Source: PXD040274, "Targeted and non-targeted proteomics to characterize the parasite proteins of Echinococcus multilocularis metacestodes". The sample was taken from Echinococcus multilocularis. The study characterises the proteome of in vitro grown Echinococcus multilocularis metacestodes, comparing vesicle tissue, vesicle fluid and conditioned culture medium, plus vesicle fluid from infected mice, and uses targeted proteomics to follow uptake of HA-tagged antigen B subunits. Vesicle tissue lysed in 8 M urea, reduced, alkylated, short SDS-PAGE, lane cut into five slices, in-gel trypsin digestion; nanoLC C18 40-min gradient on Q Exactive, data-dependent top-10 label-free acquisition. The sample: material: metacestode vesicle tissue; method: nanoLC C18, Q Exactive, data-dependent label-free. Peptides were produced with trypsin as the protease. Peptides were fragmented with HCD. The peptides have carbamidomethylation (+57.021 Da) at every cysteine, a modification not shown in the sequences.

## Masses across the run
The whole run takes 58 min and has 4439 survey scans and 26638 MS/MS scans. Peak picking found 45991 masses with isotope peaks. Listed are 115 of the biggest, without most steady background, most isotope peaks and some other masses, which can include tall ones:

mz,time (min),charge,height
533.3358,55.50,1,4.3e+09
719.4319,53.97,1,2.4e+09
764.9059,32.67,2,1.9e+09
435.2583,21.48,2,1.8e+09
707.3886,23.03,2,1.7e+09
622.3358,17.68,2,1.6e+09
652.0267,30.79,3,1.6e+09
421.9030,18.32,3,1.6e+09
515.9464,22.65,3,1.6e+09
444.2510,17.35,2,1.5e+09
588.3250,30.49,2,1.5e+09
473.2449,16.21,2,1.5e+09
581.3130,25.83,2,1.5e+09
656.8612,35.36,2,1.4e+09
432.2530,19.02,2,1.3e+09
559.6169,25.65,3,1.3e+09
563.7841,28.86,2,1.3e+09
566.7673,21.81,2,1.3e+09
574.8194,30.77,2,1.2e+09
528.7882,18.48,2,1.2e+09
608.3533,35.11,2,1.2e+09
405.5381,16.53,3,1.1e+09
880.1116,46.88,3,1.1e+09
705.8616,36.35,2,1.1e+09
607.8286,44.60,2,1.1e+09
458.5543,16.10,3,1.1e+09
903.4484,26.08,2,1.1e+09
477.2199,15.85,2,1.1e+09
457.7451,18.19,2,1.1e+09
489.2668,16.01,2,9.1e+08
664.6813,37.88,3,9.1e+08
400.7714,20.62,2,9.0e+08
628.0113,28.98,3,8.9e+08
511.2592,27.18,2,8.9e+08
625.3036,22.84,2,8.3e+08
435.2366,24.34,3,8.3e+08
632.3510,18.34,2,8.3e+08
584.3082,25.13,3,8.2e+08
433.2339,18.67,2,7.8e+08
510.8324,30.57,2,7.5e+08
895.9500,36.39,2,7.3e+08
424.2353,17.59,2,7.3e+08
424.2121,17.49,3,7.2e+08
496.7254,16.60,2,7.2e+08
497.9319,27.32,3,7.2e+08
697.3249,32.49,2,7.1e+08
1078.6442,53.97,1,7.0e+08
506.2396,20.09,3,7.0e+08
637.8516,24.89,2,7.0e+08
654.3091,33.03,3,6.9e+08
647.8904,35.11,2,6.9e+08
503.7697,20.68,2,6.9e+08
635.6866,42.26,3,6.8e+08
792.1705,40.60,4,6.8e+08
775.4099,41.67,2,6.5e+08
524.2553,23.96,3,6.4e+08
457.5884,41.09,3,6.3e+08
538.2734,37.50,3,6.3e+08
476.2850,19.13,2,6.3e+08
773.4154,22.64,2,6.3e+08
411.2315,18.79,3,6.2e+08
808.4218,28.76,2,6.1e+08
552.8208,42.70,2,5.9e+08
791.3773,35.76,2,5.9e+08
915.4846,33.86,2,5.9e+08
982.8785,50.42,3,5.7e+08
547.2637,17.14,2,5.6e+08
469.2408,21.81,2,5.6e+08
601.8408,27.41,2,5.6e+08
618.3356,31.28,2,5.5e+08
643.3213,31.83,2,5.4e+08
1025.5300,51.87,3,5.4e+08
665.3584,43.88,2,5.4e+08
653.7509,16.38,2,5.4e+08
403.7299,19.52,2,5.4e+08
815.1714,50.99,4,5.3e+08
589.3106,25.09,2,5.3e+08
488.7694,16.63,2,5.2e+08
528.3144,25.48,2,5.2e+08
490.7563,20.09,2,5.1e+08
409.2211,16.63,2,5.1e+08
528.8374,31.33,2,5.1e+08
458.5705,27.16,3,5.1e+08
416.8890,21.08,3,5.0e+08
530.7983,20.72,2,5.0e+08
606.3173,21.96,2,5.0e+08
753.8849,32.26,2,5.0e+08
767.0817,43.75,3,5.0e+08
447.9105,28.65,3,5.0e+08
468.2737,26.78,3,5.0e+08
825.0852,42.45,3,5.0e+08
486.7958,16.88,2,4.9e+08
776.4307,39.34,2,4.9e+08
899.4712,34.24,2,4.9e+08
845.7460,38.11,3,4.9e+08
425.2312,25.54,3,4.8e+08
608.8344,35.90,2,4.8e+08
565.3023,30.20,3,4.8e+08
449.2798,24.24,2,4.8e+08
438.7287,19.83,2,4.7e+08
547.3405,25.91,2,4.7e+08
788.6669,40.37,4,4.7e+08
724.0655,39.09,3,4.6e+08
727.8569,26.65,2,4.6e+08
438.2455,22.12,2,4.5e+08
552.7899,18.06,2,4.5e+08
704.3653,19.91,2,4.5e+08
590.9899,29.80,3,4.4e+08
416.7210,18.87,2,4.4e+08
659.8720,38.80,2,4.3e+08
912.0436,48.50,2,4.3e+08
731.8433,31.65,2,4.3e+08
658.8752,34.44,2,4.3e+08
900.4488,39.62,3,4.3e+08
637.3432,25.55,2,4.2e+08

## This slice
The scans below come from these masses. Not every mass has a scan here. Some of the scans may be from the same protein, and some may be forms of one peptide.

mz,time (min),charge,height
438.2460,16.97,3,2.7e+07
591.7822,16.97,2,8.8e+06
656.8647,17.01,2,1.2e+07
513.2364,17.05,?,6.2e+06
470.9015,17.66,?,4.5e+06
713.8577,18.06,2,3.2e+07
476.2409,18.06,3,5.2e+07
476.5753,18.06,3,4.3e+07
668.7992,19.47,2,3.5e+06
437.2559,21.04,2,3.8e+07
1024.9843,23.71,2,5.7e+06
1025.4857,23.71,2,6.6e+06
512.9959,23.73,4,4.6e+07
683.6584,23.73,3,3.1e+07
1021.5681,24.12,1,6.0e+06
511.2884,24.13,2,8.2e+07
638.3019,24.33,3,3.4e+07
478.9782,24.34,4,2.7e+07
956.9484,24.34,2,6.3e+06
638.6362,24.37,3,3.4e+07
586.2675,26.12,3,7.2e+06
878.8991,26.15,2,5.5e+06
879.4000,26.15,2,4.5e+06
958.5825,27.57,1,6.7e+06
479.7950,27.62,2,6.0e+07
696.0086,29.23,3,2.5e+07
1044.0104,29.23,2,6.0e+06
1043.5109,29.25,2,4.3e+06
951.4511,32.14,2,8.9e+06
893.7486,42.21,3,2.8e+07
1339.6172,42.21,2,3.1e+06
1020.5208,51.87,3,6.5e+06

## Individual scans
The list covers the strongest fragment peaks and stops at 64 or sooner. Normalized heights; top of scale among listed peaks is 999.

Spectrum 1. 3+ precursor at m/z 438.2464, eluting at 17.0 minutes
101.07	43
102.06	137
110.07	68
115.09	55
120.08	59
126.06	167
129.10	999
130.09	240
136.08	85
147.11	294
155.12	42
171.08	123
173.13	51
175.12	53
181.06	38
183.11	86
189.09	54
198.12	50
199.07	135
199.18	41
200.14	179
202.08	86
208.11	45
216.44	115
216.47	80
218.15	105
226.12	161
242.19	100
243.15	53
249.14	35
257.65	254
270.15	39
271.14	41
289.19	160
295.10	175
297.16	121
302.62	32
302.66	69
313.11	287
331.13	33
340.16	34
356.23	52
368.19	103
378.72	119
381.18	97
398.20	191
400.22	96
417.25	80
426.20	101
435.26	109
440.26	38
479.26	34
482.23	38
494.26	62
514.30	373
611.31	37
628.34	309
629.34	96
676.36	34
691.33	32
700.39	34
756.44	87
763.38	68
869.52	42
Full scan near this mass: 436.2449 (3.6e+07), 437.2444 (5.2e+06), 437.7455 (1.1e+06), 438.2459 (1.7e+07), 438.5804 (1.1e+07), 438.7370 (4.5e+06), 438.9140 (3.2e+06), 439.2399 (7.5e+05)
Explained peaks:
147.11  y1
218.15  y2
289.19  y3
417.25  y4
514.30  y5
257.65  y5(2+)
628.34  y6
756.44  y7
378.72  y7(2+)
869.52  y8
435.26  y8(2+)
331.13  b3
400.22  b7(2+)
129.10  y1-18
130.09  y1-17
200.14  y2-18
249.14  y5-17(2+)
611.31  y6-17
199.07  b2-18
313.11  b3-18
426.20  b4-18
102.06  a1
189.09  a2
198.12  internal PQ-28
202.08  internal SN
226.12  internal PQ
242.19  internal LK
243.15  internal KN
271.14  internal QAA
297.16  internal PQA
340.16  internal NPQ
356.23  internal LKN
368.19  internal PQAA
101.07  Imm-Q
Best candidate: ESNILKNPQAAK
Est. probability: 0.99
Lower-ranked matches: none

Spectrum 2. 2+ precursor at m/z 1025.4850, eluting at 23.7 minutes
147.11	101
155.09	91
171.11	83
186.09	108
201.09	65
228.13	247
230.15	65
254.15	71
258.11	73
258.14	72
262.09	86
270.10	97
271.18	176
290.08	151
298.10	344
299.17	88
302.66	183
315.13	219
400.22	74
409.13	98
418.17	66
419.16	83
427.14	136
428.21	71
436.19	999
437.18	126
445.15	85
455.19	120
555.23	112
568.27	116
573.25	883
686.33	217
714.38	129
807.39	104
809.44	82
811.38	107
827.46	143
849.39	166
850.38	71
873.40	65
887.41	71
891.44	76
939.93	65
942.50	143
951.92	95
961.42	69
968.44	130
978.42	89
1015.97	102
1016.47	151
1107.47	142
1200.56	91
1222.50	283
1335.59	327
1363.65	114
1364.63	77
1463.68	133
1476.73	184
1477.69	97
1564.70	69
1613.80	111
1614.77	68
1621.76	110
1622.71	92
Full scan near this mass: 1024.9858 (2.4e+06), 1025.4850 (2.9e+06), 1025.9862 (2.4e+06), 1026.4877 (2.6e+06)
Explained peaks:
147.11  y1
436.19  y3
573.25  y4
686.33  y5
849.39  y6
978.42  y7
1107.47  y8
1222.50  y9
1335.59  y10
1463.68  y11
1621.76  y13
811.38  y13(2+)
939.93  y16(2+)
968.44  y17(2+)
171.11  b2
228.13  b3
299.17  b4
428.21  b5
714.38  b8
827.46  b9
942.50  b10
1200.56  b12
1363.65  b13
1476.73  b14
1613.80  b15
807.39  b15(2+)
887.41  b16(2+)
951.92  b17(2+)
258.14  y2-18
418.17  y3-18
419.16  y3-17
555.23  y4-18
961.42  y7-17
568.27  b7-18
809.44  b9-18
271.18  a4
400.22  a5
1015.97  parent-18(2+)
1016.47  parent-17(2+)
186.09  internal GGA
201.09  internal AE
230.15  internal TK
258.11  internal GAE
262.09  internal CE-28
290.08  internal CE
298.10  internal HC
315.13  internal GGAE
409.13  internal HCE-18
427.14  internal HCE
Best candidate: IGGAEGTKLDEEYIHCEK via the M+1 peak
Est. probability: 0.99
Lower-ranked matches: none

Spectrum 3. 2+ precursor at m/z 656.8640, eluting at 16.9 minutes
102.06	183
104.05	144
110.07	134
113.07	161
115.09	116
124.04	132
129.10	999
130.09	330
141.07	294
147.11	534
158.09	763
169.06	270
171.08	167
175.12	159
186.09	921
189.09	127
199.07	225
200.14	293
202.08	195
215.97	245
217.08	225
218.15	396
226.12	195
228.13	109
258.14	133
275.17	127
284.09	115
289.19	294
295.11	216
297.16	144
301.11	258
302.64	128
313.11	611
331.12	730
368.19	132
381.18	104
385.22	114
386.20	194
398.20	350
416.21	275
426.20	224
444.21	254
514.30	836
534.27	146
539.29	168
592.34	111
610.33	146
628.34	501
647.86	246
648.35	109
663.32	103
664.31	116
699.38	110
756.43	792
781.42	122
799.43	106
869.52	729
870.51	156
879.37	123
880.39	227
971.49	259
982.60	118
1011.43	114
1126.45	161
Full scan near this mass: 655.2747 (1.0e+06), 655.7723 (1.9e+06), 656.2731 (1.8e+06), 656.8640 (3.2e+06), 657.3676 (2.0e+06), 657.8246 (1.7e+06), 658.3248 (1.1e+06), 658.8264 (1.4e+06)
The same neutral mass as scan 1, at another charge and at about the same time. The peaks in common include that scan's b3, y1, y2, y3, y5, y6, y7 and y8.
Explained peaks:
147.11  y1
218.15  y2
289.19  y3
514.30  y5
628.34  y6
756.43  y7
869.52  y8
982.60  y9
592.34  y11(2+)
217.08  b2
331.12  b3
444.21  b4
799.43  b7
129.10  y1-18
130.09  y1-17
200.14  y2-18
199.07  b2-18
313.11  b3-18
426.20  b4-18
781.42  b7-18
102.06  a1
189.09  a2
416.21  a4
647.86  parent-18(2+)
648.35  parent-17(2+)
202.08  internal SN
226.12  internal PQ
228.13  internal NI
297.16  internal PQA
368.19  internal PQAA
Best candidate: ESNILKNPQAAK
Est. probability: 0.99
Lower-ranked matches: none

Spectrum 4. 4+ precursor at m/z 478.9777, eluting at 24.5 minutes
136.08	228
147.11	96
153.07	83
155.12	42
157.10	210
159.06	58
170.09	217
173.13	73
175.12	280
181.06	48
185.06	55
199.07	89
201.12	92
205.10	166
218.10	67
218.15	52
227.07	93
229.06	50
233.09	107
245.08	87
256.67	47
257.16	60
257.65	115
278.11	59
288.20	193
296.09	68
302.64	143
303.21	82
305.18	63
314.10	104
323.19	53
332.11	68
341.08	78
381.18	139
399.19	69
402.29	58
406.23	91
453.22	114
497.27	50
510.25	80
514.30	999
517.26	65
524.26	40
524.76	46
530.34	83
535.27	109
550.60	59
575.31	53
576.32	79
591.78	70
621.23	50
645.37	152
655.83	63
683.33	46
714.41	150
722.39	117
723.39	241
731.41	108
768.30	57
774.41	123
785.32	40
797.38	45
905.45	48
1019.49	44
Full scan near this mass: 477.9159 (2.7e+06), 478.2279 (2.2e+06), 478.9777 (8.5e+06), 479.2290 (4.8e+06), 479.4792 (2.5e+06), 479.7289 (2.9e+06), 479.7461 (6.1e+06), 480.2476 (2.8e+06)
Explained peaks:
175.12  y1
303.21  y2
402.29  y3
530.34  y4
645.37  y5
323.19  y5(2+)
774.41  y6
905.45  y7
1019.49  y8
510.25  y8(2+)
591.78  y9(2+)
655.83  y10(2+)
257.16  y4-17(2+)
229.06  b2-17
218.10  a2
136.08  Imm-Y
Best candidate: NMEDIKYNMEDQVKR
Est. probability: 0.99
Lower-ranked matches: none

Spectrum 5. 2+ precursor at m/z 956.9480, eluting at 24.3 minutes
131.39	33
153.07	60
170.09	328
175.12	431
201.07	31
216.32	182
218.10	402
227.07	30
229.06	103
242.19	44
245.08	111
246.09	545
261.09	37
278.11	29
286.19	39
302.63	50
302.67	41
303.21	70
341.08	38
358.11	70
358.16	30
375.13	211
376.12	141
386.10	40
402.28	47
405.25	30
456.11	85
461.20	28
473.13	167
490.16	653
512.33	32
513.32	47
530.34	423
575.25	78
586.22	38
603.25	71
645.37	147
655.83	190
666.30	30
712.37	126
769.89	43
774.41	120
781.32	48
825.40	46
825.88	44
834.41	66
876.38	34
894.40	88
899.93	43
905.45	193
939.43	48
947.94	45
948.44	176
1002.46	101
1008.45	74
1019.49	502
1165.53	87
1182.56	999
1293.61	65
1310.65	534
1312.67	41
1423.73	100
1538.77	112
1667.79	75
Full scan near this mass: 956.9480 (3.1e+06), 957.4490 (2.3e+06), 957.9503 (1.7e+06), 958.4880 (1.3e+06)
Same neutral mass as scan 4, in a different charge state and at about the same time. Shared peaks include that scan's y2, y3, y4, y5, y6, y7, y8 and y10(2+).
Explained peaks:
175.12  y1
303.21  y2
402.28  y3
530.34  y4
645.37  y5
774.41  y6
905.45  y7
1019.49  y8
1182.56  y9
1310.65  y10
655.83  y10(2+)
1423.73  y11
712.37  y11(2+)
1538.77  y12
769.89  y12(2+)
834.41  y13(2+)
899.93  y14(2+)
246.09  b2
375.13  b3
490.16  b4
603.25  b5
894.40  b7
1008.45  b8
286.19  y2-17
512.33  y4-18
513.32  y4-17
1002.46  y8-17
1165.53  y9-17
825.40  y13-18(2+)
229.06  b2-17
358.11  b3-17
473.13  b4-17
586.22  b5-17
218.10  a2
575.25  a5
947.94  parent-18(2+)
948.44  parent-17(2+)
227.07  internal ED-18
242.19  internal IK
245.08  internal ED
261.09  internal ME
278.11  internal YN
376.12  internal MED
405.25  internal IKY
Best candidate: NMEDIKYNMEDQVKR
Est. probability: 0.99
Lower-ranked matches: none

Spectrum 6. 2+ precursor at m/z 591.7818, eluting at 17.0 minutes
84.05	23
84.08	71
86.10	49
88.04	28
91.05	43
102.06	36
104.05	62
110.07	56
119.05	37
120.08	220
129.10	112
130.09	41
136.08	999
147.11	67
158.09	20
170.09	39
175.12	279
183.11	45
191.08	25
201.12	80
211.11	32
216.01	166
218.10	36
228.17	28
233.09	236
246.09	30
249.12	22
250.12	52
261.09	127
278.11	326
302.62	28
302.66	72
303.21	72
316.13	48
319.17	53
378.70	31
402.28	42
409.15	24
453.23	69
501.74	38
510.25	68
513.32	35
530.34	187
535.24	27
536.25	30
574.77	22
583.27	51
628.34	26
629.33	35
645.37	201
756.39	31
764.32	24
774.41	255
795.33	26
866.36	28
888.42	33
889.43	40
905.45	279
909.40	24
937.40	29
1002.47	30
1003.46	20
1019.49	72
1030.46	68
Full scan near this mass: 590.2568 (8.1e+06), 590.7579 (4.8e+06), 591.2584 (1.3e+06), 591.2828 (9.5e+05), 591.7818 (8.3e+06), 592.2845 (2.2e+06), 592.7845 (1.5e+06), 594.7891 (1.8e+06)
Against scan 5, this peptide measures about 730.33 Da lighter. Shared peaks include scan 5's y1, y2, y3, y4, y5, y6, y7 and y8. Moved by the same mass: scan 5's b8 to 278.11 (b2 here).
Explained peaks:
175.12  y1
303.21  y2
402.28  y3
530.34  y4
645.37  y5
774.41  y6
905.45  y7
453.23  y7(2+)
1019.49  y8
510.25  y8(2+)
278.11  b2
409.15  b3
158.09  y1-17
513.32  y4-17
628.34  y5-17
756.39  y6-18
378.70  y6-18(2+)
888.42  y7-17
1002.47  y8-17
501.74  y8-17(2+)
261.09  b2-17
250.12  a2
583.27  parent-17(2+)
218.10  internal NM-28
228.17  internal VK
246.09  internal NM
84.05  Imm-E-18
84.08  Imm-K-17
88.04  Imm-D
102.06  Imm-E
104.05  Imm-M
136.08  Imm-Y
Best candidate: YNMEDQVKR
Est. probability: 0.99
Lower-ranked matches: none

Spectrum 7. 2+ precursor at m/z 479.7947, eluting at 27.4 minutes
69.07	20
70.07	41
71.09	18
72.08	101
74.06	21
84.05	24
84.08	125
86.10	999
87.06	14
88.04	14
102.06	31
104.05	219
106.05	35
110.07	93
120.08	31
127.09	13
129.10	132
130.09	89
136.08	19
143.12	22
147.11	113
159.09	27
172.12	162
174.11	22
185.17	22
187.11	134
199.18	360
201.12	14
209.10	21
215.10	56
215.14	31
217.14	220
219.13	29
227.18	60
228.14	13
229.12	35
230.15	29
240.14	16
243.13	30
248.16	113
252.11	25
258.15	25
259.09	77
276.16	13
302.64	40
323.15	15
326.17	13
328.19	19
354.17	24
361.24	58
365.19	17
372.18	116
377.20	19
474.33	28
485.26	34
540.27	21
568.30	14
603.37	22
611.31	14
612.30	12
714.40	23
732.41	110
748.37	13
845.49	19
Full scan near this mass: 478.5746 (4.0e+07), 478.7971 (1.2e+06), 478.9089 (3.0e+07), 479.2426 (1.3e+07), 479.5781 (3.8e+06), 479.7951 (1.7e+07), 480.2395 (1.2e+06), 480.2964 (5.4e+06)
Explained peaks:
147.11  y1
248.16  y2
361.24  y3
474.33  y4
603.37  y5
732.41  y6
845.49  y7
227.18  b2
485.26  b4
129.10  y1-18
130.09  y1-17
230.15  y2-18
714.40  y6-18
199.18  a2
215.14  internal IT
243.13  internal IE
259.09  internal EE
354.17  internal IEE-18
372.18  internal IEE
74.06  Imm-T
84.05  Imm-E-18
84.08  Imm-K-17
86.10  Imm-L/I
102.06  Imm-E
Best candidate: LIEEIITK
Est. probability: 0.99
Lower-ranked matches: none

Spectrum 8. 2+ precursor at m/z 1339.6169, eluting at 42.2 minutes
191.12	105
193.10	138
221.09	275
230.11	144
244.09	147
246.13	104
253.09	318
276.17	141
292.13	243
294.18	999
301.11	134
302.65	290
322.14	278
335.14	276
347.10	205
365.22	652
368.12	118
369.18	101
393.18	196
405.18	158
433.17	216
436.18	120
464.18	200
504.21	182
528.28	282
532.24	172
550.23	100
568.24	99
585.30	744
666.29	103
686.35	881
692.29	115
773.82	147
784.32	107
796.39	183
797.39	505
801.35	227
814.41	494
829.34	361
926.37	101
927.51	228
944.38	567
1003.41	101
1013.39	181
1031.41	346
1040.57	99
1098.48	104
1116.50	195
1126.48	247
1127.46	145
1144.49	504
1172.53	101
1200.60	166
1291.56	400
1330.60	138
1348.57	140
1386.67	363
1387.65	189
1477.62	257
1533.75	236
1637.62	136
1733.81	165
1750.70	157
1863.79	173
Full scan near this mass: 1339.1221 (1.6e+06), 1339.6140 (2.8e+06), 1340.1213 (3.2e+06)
Explained peaks:
294.18  y2
365.22  y3
528.28  y4
585.30  y5
686.35  y6
814.41  y7
1040.57  y9
1200.60  y10
1386.67  y12
1533.75  y13
221.09  b2
335.14  b3
464.18  b4
692.29  b6
829.34  b7
944.38  b8
1031.41  b9
1144.49  b10
1291.56  b11
1348.57  b12
1477.62  b13
276.17  y2-18
796.39  y7-18
797.39  y7-17
926.37  b8-18
1013.39  b9-18
1126.48  b10-18
1127.46  b10-17
666.29  b12-17(2+)
193.10  a2
436.18  a4
801.35  a7
1003.41  a9
1116.50  a10
1330.60  parent-17(2+)
230.11  internal QT
244.09  internal NE
253.09  internal DH
292.13  internal GYA
301.11  internal GNE
322.14  internal TGY
347.10  internal GEC
368.12  internal DHD
393.18  internal TGYA
Best candidate: YGNELDHDSLFGECLIQTGYAFK via the M+1 peak
Est. probability: 0.99
Lower-ranked matches: none

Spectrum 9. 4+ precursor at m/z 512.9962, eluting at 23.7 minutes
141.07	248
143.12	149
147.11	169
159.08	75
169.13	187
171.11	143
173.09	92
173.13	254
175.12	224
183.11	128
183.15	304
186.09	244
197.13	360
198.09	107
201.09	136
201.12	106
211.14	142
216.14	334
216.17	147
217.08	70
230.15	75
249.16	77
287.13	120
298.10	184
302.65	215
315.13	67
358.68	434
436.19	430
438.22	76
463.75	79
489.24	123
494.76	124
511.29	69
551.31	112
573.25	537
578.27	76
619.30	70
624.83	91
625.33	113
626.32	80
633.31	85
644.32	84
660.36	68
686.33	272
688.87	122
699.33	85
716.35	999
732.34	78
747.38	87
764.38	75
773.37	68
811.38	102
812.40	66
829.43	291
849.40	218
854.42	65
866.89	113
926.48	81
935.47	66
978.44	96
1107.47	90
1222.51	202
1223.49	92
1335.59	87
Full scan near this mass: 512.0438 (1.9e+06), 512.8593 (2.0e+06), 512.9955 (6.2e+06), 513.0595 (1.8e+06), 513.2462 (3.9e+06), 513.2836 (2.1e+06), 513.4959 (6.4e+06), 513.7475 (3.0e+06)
Explained peaks:
147.11  y1
436.19  y3
573.25  y4
287.13  y4(2+)
686.33  y5
849.40  y6
978.44  y7
1107.47  y8
1222.51  y9
1335.59  y10
732.34  y11(2+)
811.38  y13(2+)
171.11  b2
866.89  y14-18(2+)
143.12  a2
186.09  internal GGA
315.13  internal GGAE
Best candidate: IGGAEGTKLDEEYIHCEK
Est. probability: 0.99
Lower-ranked matches: none

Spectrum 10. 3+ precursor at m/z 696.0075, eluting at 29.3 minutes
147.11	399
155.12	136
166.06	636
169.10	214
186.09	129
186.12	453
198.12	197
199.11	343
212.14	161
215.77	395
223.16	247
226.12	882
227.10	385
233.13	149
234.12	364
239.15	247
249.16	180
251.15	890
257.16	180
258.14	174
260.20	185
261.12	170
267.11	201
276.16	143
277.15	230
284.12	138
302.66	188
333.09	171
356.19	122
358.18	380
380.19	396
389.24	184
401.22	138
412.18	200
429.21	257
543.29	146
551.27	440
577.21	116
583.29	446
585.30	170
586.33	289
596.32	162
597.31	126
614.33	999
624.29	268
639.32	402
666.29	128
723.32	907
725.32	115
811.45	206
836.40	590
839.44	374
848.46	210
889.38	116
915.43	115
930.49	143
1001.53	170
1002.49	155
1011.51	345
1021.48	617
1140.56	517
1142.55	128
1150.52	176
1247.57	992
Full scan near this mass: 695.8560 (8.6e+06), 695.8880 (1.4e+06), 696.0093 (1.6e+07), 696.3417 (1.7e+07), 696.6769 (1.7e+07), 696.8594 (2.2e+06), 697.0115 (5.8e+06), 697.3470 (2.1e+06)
Explained peaks:
147.11  y1
260.20  y2
551.27  y4
666.29  y5
723.32  y6
836.40  y7
1021.48  y9
1150.52  y10
1247.57  y11
624.29  y11(2+)
915.43  y16(2+)
186.12  b2
257.16  b3
614.33  b6
356.19  b7(2+)
839.44  b8
169.10  b2-17
239.15  b3-18
596.32  b6-18
586.33  a6
284.12  internal PEG
333.09  internal GDC
358.18  internal PPY
412.18  internal QPEG
429.21  internal APPY
583.29  internal PPYPQ
Best candidate: GKAPPYPQPEGQLGDCMLK
Est. probability: 0.99
Lower-ranked matches: none

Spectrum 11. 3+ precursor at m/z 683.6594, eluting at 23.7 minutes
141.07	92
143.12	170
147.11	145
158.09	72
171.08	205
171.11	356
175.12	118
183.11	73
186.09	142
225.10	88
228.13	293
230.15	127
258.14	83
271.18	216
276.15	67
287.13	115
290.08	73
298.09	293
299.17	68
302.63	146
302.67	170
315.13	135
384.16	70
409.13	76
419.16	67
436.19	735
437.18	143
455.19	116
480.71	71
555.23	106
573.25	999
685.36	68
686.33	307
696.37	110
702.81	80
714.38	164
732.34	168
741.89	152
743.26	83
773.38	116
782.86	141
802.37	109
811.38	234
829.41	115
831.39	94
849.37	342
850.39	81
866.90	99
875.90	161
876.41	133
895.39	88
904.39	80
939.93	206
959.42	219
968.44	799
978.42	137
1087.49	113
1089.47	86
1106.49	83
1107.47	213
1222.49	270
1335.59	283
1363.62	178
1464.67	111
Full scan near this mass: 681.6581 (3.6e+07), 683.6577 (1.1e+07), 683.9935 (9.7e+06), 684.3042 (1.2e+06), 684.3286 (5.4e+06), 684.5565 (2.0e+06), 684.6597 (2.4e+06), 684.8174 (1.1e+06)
Same neutral mass as scan 9, in a different charge state and at about the same time. The peaks in common include that scan's y4(2+), y5, y7, y8, y9, y10, y11(2+) and y13(2+).
Explained peaks:
147.11  y1
276.15  y2
436.19  y3
573.25  y4
287.13  y4(2+)
686.33  y5
978.42  y7
1107.47  y8
1222.49  y9
1335.59  y10
732.34  y11(2+)
782.86  y12(2+)
811.38  y13(2+)
875.90  y14(2+)
939.93  y16(2+)
968.44  y17(2+)
171.11  b2
228.13  b3
299.17  b4
714.38  b8
1363.62  b13
258.14  y2-18
419.16  y3-17
555.23  y4-18
831.39  y6-18
480.71  y7-18(2+)
1089.47  y8-18
802.37  y13-18(2+)
866.90  y14-18(2+)
959.42  y17-18(2+)
696.37  b8-18
143.12  a2
271.18  a4
186.09  internal GGA
230.15  internal TK
290.08  internal CE
298.09  internal HC
315.13  internal GGAE
Best candidate: IGGAEGTKLDEEYIHCEK
Est. probability: 0.99
Lower-ranked matches: none

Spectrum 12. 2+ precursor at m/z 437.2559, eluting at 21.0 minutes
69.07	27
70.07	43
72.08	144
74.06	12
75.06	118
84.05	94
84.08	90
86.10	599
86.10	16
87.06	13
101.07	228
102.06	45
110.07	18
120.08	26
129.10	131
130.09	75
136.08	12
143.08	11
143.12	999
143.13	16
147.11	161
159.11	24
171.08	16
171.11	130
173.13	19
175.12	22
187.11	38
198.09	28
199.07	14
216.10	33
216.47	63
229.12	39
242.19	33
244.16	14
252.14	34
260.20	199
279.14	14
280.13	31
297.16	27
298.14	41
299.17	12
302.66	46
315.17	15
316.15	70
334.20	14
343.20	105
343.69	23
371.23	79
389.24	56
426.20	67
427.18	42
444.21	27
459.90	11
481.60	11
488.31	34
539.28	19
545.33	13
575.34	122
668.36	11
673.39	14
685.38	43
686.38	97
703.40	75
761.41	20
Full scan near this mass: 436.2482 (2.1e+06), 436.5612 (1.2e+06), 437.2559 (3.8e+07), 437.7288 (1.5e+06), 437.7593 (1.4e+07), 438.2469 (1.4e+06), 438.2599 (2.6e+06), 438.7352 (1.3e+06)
Explained peaks:
147.11  y1
260.20  y2
389.24  y3
488.31  y4
575.34  y5
703.40  y6
171.11  b2
299.17  b3
129.10  y1-18
130.09  y1-17
242.19  y2-18
371.23  y3-18
685.38  y6-18
686.38  y6-17
343.20  y6-18(2+)
143.12  a2
159.11  internal SV-28
187.11  internal SV
198.09  internal QS-18
216.10  internal QS
229.12  internal VE
297.16  internal QSV-18
298.14  internal SVE-18
315.17  internal QSV
316.15  internal SVE
444.21  internal QSVE
72.08  Imm-V
84.05  Imm-E-18
84.08  Imm-K-17
86.10  Imm-L/I
101.07  Imm-Q
102.06  Imm-E
Best candidate: GIQSVELK
Est. probability: 0.99
Lower-ranked matches: none

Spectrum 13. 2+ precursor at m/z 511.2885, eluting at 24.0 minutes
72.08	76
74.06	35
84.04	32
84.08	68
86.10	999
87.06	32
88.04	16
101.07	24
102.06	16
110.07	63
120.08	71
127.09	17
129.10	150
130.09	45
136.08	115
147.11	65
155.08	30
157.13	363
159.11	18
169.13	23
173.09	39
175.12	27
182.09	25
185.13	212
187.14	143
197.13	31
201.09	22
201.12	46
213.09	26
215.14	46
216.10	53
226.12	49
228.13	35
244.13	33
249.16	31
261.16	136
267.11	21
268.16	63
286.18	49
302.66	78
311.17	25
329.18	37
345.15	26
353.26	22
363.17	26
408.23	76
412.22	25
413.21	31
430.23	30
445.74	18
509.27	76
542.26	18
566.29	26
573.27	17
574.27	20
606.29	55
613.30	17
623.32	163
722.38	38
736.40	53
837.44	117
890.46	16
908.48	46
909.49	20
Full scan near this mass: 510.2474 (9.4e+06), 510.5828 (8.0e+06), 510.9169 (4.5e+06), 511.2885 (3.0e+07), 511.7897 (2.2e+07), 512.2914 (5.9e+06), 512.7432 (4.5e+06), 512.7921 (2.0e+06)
Explained peaks:
147.11  y1
261.16  y2
408.23  y3
509.27  y4
623.32  y5
736.40  y6
837.44  y7
908.48  y8
185.13  b2
286.18  b3
129.10  y1-18
130.09  y1-17
244.13  y2-17
606.29  y5-17
890.46  y8-18
445.74  y8-18(2+)
268.16  b3-18
157.13  a2
155.08  internal AT-18
173.09  internal AT
187.14  internal TL-28
197.13  internal TL-18
215.14  internal TL
216.10  internal NT
228.13  internal LN
311.17  internal TLN-18
329.18  internal TLN
345.15  internal NTF-18
363.17  internal NTF
430.23  internal TLNT
74.06  Imm-T
84.08  Imm-K-17
86.10  Imm-L/I
87.06  Imm-N
120.08  Imm-F
Best candidate: LATLNTFNK
Est. probability: 0.99
Lower-ranked matches: none

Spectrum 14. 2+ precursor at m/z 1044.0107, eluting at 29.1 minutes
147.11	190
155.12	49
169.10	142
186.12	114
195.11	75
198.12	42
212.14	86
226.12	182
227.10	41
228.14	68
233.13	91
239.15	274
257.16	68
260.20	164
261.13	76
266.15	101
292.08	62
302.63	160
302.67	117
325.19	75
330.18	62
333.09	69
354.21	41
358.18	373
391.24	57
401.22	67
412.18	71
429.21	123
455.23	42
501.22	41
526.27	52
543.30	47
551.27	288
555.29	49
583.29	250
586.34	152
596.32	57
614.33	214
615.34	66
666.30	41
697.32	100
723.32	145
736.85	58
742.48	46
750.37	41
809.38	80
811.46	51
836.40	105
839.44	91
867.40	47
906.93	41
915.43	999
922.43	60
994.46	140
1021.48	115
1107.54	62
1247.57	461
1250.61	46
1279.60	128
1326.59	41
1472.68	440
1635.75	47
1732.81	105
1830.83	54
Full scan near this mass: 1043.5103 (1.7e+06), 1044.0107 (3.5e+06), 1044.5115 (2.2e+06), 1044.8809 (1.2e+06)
Explained peaks:
147.11  y1
260.20  y2
391.24  y3
551.27  y4
666.30  y5
723.32  y6
836.40  y7
1021.48  y9
1247.57  y11
1472.68  y13
736.85  y13(2+)
1635.75  y14
1732.81  y15
915.43  y16(2+)
186.12  b2
257.16  b3
354.21  b4
614.33  b6
839.44  b8
1250.61  b12
809.38  y14-18(2+)
906.93  y16-17(2+)
169.10  b2-17
239.15  b3-18
596.32  b6-18
586.34  a6
195.11  internal PP
198.12  internal PQ-28
226.12  internal PQ
227.10  internal PE
233.13  internal PY-28
261.13  internal PY
266.15  internal APP
292.08  internal CM
333.09  internal GDC
358.18  internal PPY
412.18  internal QPEG
429.21  internal APPY
583.29  internal PPYPQ
Best candidate: GKAPPYPQPEGQLGDCMLK via the M+1 peak
Est. probability: 0.99
Lower-ranked matches: none

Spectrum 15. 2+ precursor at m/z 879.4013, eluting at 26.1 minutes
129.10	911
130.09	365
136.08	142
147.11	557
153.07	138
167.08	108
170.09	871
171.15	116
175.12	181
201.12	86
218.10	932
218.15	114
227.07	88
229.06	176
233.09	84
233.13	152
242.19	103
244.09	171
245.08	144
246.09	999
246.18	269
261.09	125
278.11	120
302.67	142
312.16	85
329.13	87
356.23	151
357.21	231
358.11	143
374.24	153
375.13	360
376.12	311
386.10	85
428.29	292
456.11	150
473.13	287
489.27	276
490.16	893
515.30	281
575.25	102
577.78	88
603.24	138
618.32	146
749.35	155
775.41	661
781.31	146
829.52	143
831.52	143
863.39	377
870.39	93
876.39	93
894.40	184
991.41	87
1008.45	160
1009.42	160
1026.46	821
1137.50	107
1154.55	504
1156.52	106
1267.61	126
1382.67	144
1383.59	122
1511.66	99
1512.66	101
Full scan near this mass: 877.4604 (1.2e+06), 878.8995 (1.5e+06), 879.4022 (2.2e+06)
Explained peaks:
147.11  y1
246.18  y2
374.24  y3
489.27  y4
618.32  y5
749.35  y6
863.39  y7
1026.46  y8
1154.55  y9
577.78  y9(2+)
1382.67  y11
246.09  b2
375.13  b3
490.16  b4
894.40  b7
1008.45  b8
129.10  y1-18
130.09  y1-17
356.23  y3-18
357.21  y3-17
1009.42  y8-17
229.06  b2-17
358.11  b3-17
473.13  b4-17
876.39  b7-18
218.10  a2
870.39  parent-17(2+)
227.07  internal ED-18
233.09  internal ME-28
242.19  internal IK
244.09  internal DQ
245.08  internal ED
261.09  internal ME
278.11  internal YN
376.12  internal MED
136.08  Imm-Y
Best candidate: NMEDIKYNMEDQVK via the M+1 peak
Est. probability: 0.99
Lower-ranked matches: none

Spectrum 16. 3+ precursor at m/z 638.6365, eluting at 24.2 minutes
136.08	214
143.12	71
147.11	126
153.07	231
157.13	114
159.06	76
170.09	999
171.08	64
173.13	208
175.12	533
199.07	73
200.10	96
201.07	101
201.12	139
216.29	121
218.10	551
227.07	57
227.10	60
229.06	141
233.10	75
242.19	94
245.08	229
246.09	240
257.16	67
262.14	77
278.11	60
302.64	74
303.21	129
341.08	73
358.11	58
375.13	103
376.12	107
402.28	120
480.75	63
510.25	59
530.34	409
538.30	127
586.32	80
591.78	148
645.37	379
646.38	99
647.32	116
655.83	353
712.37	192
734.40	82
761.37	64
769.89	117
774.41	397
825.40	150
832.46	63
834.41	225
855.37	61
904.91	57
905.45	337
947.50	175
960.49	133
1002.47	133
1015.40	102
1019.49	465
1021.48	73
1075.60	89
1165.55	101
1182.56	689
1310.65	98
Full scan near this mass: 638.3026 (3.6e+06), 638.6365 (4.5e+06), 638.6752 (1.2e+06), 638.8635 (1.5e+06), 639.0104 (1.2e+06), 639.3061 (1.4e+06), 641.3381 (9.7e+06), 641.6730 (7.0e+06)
Explained peaks:
175.12  y1
303.21  y2
402.28  y3
530.34  y4
645.37  y5
774.41  y6
905.45  y7
1019.49  y8
510.25  y8(2+)
1182.56  y9
591.78  y9(2+)
1310.65  y10
655.83  y10(2+)
712.37  y11(2+)
769.89  y12(2+)
834.41  y13(2+)
246.09  b2
375.13  b3
257.16  y4-17(2+)
1002.47  y8-17
1165.55  y9-17
647.32  y10-17(2+)
761.37  y12-17(2+)
825.40  y13-18(2+)
229.06  b2-17
358.11  b3-17
218.10  a2
227.07  internal ED-18
242.19  internal IK
245.08  internal ED
278.11  internal YN
376.12  internal MED
136.08  Imm-Y
Best candidate: NMEDIKYNMEDQVKR via the M+1 peak
Est. probability: 0.99
Lower-ranked matches: none

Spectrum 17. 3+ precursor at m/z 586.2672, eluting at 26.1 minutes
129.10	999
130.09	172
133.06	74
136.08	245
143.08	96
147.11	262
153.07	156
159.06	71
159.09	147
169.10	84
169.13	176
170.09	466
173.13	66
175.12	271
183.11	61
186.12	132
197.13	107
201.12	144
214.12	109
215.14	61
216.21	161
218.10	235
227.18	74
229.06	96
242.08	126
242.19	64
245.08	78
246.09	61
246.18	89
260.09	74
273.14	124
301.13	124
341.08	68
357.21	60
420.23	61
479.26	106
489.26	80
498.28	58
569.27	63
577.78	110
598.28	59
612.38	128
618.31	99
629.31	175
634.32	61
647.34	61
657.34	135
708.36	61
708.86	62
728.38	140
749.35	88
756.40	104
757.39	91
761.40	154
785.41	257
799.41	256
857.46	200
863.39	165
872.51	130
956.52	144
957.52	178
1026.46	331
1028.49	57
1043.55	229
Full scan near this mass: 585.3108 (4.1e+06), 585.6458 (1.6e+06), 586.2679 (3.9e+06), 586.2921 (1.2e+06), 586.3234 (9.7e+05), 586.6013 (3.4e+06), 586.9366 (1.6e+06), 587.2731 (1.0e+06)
Compared with scan 5, this peptide measures about 156.10 Da lighter. The peaks in common include that scan's b2. Moved by the same mass: scan 5's y2 to 147.11 (y1 here), y3 to 246.18 (y2 here), y5 to 489.26 (y4 here), y6 to 618.31 (y5 here), y7 to 749.35 (y6 here).
Explained peaks:
147.11  y1
246.18  y2
489.26  y4
618.31  y5
749.35  y6
863.39  y7
1026.46  y8
577.78  y9(2+)
634.32  y10(2+)
246.09  b2
129.10  y1-18
130.09  y1-17
357.21  y3-17
569.27  y9-17(2+)
229.06  b2-17
218.10  a2
136.08  Imm-Y
Best candidate: NMEDIKYNMEDQVK
Est. probability: 0.99
Lower-ranked matches: none

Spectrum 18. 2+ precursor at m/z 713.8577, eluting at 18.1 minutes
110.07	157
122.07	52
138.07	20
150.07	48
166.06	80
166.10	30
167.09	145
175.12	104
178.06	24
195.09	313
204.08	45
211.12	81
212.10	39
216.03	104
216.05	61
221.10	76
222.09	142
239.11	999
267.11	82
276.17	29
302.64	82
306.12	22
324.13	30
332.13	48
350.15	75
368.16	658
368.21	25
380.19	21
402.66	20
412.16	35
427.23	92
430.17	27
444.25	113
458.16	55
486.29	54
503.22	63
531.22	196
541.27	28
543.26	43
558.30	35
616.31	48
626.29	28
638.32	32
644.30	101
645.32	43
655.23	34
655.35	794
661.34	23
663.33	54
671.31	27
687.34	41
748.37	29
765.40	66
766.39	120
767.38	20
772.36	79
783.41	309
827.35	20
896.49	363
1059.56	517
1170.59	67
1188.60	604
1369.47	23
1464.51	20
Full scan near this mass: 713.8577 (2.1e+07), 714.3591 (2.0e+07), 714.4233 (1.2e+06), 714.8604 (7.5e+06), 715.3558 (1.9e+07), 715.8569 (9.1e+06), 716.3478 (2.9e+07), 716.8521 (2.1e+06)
Explained peaks:
175.12  y1
276.17  y2
444.25  y4
558.30  y5
655.35  y6
783.41  y7
896.49  y8
1059.56  y9
1188.60  y10
663.33  y11(2+)
239.11  b2
368.16  b3
531.22  b4
644.30  b5
772.36  b6
427.23  y4-17
541.27  y5-17
638.32  y6-17
765.40  y7-18
766.39  y7-17
1170.59  y10-18
221.10  b2-18
350.15  b3-18
626.29  b5-18
211.12  a2
503.22  a4
616.31  a5
212.10  internal PN
267.11  internal HE
380.19  internal PNPA
412.16  internal HEY-18
430.17  internal HEY
543.26  internal HEYL
110.07  Imm-H
Best candidate: THEYLQPNPATR
Est. probability: 0.99
Lower-ranked matches: none

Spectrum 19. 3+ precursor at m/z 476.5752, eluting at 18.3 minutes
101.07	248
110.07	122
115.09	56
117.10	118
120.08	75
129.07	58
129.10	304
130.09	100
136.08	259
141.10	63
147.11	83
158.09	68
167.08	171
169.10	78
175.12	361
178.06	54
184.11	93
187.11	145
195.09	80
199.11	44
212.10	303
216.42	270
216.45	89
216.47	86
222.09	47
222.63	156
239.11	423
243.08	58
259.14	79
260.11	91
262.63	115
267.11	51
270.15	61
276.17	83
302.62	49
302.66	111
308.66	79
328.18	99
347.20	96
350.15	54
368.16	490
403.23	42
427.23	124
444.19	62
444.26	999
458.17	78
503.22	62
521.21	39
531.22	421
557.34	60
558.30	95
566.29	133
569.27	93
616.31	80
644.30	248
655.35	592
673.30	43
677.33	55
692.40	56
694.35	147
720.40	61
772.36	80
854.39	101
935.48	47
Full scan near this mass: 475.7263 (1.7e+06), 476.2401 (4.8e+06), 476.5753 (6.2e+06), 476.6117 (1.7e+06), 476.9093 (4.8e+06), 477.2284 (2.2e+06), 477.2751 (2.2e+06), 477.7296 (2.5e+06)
Explained peaks:
175.12  y1
276.17  y2
347.20  y3
444.26  y4
222.63  y4(2+)
558.30  y5
655.35  y6
328.18  y6(2+)
239.11  b2
368.16  b3
531.22  b4
644.30  b5
772.36  b6
158.09  y1-17
259.14  y2-17
427.23  y4-17
350.15  b3-18
616.31  a5
141.10  internal PA-28
169.10  internal PA
184.11  internal PN-28
212.10  internal PN
267.11  internal HE
270.15  internal PAT
101.07  Imm-Q
110.07  Imm-H
136.08  Imm-Y
Best candidate: THEYLQPNPATR via the M+1 peak
Est. probability: 0.99
Lower-ranked matches: none

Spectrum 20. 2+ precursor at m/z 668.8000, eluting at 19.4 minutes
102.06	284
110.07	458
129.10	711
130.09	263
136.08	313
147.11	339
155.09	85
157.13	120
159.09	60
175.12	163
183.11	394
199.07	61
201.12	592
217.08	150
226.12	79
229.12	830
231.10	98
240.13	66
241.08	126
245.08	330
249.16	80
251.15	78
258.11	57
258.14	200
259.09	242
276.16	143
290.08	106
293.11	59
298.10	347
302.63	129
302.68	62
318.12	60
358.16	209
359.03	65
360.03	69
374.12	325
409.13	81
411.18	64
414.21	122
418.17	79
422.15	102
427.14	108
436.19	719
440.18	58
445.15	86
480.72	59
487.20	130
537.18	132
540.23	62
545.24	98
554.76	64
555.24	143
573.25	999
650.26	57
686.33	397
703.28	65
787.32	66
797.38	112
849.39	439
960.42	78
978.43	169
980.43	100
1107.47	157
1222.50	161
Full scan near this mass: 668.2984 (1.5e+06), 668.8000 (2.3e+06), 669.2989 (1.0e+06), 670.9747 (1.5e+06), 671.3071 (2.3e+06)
Explained peaks:
147.11  y1
276.16  y2
436.19  y3
573.25  y4
686.33  y5
849.39  y6
978.43  y7
1107.47  y8
1222.50  y9
229.12  b2
358.16  b3
487.20  b4
650.26  b5
129.10  y1-18
130.09  y1-17
258.14  y2-18
418.17  y3-18
555.24  y4-18
960.42  y7-18
480.72  y7-18(2+)
545.24  y8-18(2+)
201.12  a2
217.08  internal DE-28
231.10  internal EE-28
241.08  internal EE-18
245.08  internal DE
251.15  internal IH
259.09  internal EE
290.08  internal CE
293.11  internal EY
298.10  internal HC
374.12  internal DEE
409.13  internal HCE-18
411.18  internal IHC
414.21  internal YIH
422.15  internal EEY
427.14  internal HCE
540.23  internal IHCE
102.06  Imm-E
110.07  Imm-H
136.08  Imm-Y
Best candidate: LDEEYIHCEK via the M+1 peak
Est. probability: 0.99
Lower-ranked matches: none

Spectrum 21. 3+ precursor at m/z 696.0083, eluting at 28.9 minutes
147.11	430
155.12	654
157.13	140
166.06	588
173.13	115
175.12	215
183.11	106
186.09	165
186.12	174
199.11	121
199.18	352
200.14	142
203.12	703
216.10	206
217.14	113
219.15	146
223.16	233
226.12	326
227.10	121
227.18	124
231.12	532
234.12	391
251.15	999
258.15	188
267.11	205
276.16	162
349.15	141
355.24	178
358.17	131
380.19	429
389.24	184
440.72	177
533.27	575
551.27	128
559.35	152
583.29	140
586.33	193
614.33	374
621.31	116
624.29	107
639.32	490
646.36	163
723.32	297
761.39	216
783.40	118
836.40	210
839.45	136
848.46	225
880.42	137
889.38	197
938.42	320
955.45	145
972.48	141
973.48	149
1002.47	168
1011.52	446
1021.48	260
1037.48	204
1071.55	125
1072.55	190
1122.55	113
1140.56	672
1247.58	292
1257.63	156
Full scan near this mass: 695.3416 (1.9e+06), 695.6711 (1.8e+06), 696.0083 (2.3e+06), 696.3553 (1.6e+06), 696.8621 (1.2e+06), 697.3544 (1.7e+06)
Same precursor as scan 10 and at about the same time. The peaks in common include scan 10's b6, y1, y4, y6, y7, y9, y11 and y11(2+).
Explained peaks:
147.11  y1
551.27  y4
723.32  y6
836.40  y7
1021.48  y9
1247.58  y11
624.29  y11(2+)
186.12  b2
614.33  b6
533.27  b10(2+)
1122.55  b11
Best candidate: GKAPPYPQPEGQLGDCMLK
Est. probability: 0.99
Lower-ranked matches: none

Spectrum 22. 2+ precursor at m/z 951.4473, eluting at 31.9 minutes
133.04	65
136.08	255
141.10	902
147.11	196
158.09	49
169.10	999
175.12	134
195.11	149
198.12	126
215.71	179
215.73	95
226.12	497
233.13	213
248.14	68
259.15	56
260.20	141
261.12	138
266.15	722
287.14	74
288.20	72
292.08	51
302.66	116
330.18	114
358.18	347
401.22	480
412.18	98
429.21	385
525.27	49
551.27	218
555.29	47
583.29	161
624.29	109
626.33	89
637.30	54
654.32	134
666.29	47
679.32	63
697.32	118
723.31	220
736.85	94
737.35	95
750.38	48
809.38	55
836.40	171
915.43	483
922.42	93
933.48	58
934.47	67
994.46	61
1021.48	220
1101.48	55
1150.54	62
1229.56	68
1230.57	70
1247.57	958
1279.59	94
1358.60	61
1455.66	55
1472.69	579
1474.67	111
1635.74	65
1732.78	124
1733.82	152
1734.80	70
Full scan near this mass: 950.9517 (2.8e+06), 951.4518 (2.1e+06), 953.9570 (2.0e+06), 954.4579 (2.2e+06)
Explained peaks:
147.11  y1
260.20  y2
551.27  y4
666.29  y5
723.31  y6
836.40  y7
1021.48  y9
1247.57  y11
624.29  y11(2+)
1472.69  y13
736.85  y13(2+)
1635.74  y14
915.43  y16(2+)
169.10  b2
266.15  b3
429.21  b4
654.32  b6
1229.56  y11-18
1358.60  y12-17
679.32  y12-18(2+)
1455.66  y13-17
248.14  b3-18
637.30  b6-17
141.10  a2
401.22  a4
626.33  a6
195.11  internal PP
198.12  internal PQ-28
226.12  internal PQ
233.13  internal PY-28
261.12  internal PY
292.08  internal CM
358.18  internal PPY
412.18  internal QPEG
525.27  internal PEGQL
583.29  internal PPYPQ
133.04  Imm-C(cam)
136.08  Imm-Y
737.35  y13(2+)+i
1230.57  y11-18+i
Best candidate: APPYPQPEGQLGDCMLK via the M+1 peak
Est. probability: 0.99
Lower-ranked matches: none

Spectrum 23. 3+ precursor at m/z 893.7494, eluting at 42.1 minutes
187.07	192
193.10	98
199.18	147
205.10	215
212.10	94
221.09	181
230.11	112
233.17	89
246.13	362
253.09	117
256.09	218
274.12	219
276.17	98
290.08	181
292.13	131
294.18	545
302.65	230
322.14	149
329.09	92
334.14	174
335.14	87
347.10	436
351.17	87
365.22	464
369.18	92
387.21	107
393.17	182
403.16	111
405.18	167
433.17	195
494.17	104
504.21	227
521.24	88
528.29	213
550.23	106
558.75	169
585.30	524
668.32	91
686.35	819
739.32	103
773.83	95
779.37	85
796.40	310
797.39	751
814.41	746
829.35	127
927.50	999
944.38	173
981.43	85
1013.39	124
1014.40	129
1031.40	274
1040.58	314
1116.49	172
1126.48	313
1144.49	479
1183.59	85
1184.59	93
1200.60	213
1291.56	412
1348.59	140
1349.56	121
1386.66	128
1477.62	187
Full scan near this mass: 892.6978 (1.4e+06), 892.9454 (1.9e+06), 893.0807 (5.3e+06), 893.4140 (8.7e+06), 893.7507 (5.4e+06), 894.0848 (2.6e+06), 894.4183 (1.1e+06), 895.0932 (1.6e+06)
Explained peaks:
294.18  y2
365.22  y3
528.29  y4
585.30  y5
686.35  y6
814.41  y7
927.50  y8
1040.58  y9
1200.60  y10
1386.66  y12
221.09  b2
335.14  b3
829.35  b7
944.38  b8
1031.40  b9
1144.49  b10
1291.56  b11
1348.59  b12
1477.62  b13
739.32  b13(2+)
276.17  y2-18
796.40  y7-18
797.39  y7-17
1183.59  y10-17
1013.39  b9-18
1126.48  b10-18
193.10  a2
1116.49  a10
187.07  internal GE
205.10  internal FG
212.10  internal QT-18
230.11  internal QT
246.13  internal CL-28
253.09  internal DH
274.12  internal CL
290.08  internal EC
292.13  internal GYA
322.14  internal TGY
329.09  internal GEC-18
334.14  internal FGE
347.10  internal GEC
387.21  internal CLI
393.17  internal TGYA
403.16  internal ECL
494.17  internal FGEC
1014.40  b9-18+i
1184.59  y10-17+i
Best candidate: YGNELDHDSLFGECLIQTGYAFK via the M+2 peak
Est. probability: 0.99
Lower-ranked matches: none

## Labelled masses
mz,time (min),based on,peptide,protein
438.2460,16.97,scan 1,ESNILKNPQAAK,Sh3 containing grb2 protein 3 (A0A068YDL5)
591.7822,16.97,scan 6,YNMEDQVKR,Sh3 containing grb2 protein 3 (A0A068YDL5)
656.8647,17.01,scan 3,ESNILKNPQAAK,Sh3 containing grb2 protein 3 (A0A068YDL5)
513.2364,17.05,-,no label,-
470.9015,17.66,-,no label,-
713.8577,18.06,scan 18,THEYLQPNPATR,Sh3 containing grb2 protein 3 (A0A068YDL5)
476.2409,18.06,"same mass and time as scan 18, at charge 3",THEYLQPNPATR,Sh3 containing grb2 protein 3 (A0A068YDL5)
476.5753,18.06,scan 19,THEYLQPNPATR via the M+1 peak,Sh3 containing grb2 protein 3 (A0A068YDL5)
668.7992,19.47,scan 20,LDEEYIHCEK via the M+1 peak,Sh3 containing grb2 protein 3 (A0A068YDL5)
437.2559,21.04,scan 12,GIQSVELK,Sh3 containing grb2 protein 3 (A0A068YDL5)
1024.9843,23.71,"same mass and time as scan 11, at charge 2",IGGAEGTKLDEEYIHCEK,Sh3 containing grb2 protein 3 (A0A068YDL5)
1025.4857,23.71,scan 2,IGGAEGTKLDEEYIHCEK via the M+1 peak,Sh3 containing grb2 protein 3 (A0A068YDL5)
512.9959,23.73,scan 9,IGGAEGTKLDEEYIHCEK,Sh3 containing grb2 protein 3 (A0A068YDL5)
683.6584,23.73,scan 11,IGGAEGTKLDEEYIHCEK,Sh3 containing grb2 protein 3 (A0A068YDL5)
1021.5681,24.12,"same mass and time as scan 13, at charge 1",LATLNTFNK,Sh3 containing grb2 protein 3 (A0A068YDL5)
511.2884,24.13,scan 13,LATLNTFNK,Sh3 containing grb2 protein 3 (A0A068YDL5)
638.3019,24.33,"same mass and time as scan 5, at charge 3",NMEDIKYNMEDQVKR,Sh3 containing grb2 protein 3 (A0A068YDL5)
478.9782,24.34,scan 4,NMEDIKYNMEDQVKR,Sh3 containing grb2 protein 3 (A0A068YDL5)
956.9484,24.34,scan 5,NMEDIKYNMEDQVKR,Sh3 containing grb2 protein 3 (A0A068YDL5)
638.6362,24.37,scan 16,NMEDIKYNMEDQVKR via the M+1 peak,Sh3 containing grb2 protein 3 (A0A068YDL5)
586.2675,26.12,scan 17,NMEDIKYNMEDQVK,Sh3 containing grb2 protein 3 (A0A068YDL5)
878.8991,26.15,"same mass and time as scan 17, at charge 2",NMEDIKYNMEDQVK,Sh3 containing grb2 protein 3 (A0A068YDL5)
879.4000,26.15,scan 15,NMEDIKYNMEDQVK via the M+1 peak,Sh3 containing grb2 protein 3 (A0A068YDL5)
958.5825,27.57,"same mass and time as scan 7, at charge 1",LIEEIITK,Sh3 containing grb2 protein 3 (A0A068YDL5)
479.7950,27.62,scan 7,LIEEIITK,Sh3 containing grb2 protein 3 (A0A068YDL5)
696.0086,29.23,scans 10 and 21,GKAPPYPQPEGQLGDCMLK,Sh3 containing grb2 protein 3 (A0A068YDL5)
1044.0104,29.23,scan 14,GKAPPYPQPEGQLGDCMLK via the M+1 peak,Sh3 containing grb2 protein 3 (A0A068YDL5)
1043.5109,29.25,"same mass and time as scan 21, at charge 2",GKAPPYPQPEGQLGDCMLK,Sh3 containing grb2 protein 3 (A0A068YDL5)
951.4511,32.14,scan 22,APPYPQPEGQLGDCMLK via the M+1 peak,Sh3 containing grb2 protein 3 (A0A068YDL5)
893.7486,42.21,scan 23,YGNELDHDSLFGECLIQTGYAFK via the M+2 peak,Sh3 containing grb2 protein 3 (A0A068YDL5)
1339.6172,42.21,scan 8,YGNELDHDSLFGECLIQTGYAFK via the M+1 peak,Sh3 containing grb2 protein 3 (A0A068YDL5)
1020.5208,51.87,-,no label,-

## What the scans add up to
- Scans 1, 2, 3, 4, 5, 6, 7, 8, 9, 10, 11, 12, 13, 14, 15, 16, 17, 18, 19, 20, 21, 22 and 23: 13 peptides of Sh3 containing grb2 protein 3 (EmuJ_000903800, A0A068YDL5). These scans cover residues 21-38, 46-65, 68-76, 81-137, 145-152 and 176-187 of its 422 residues.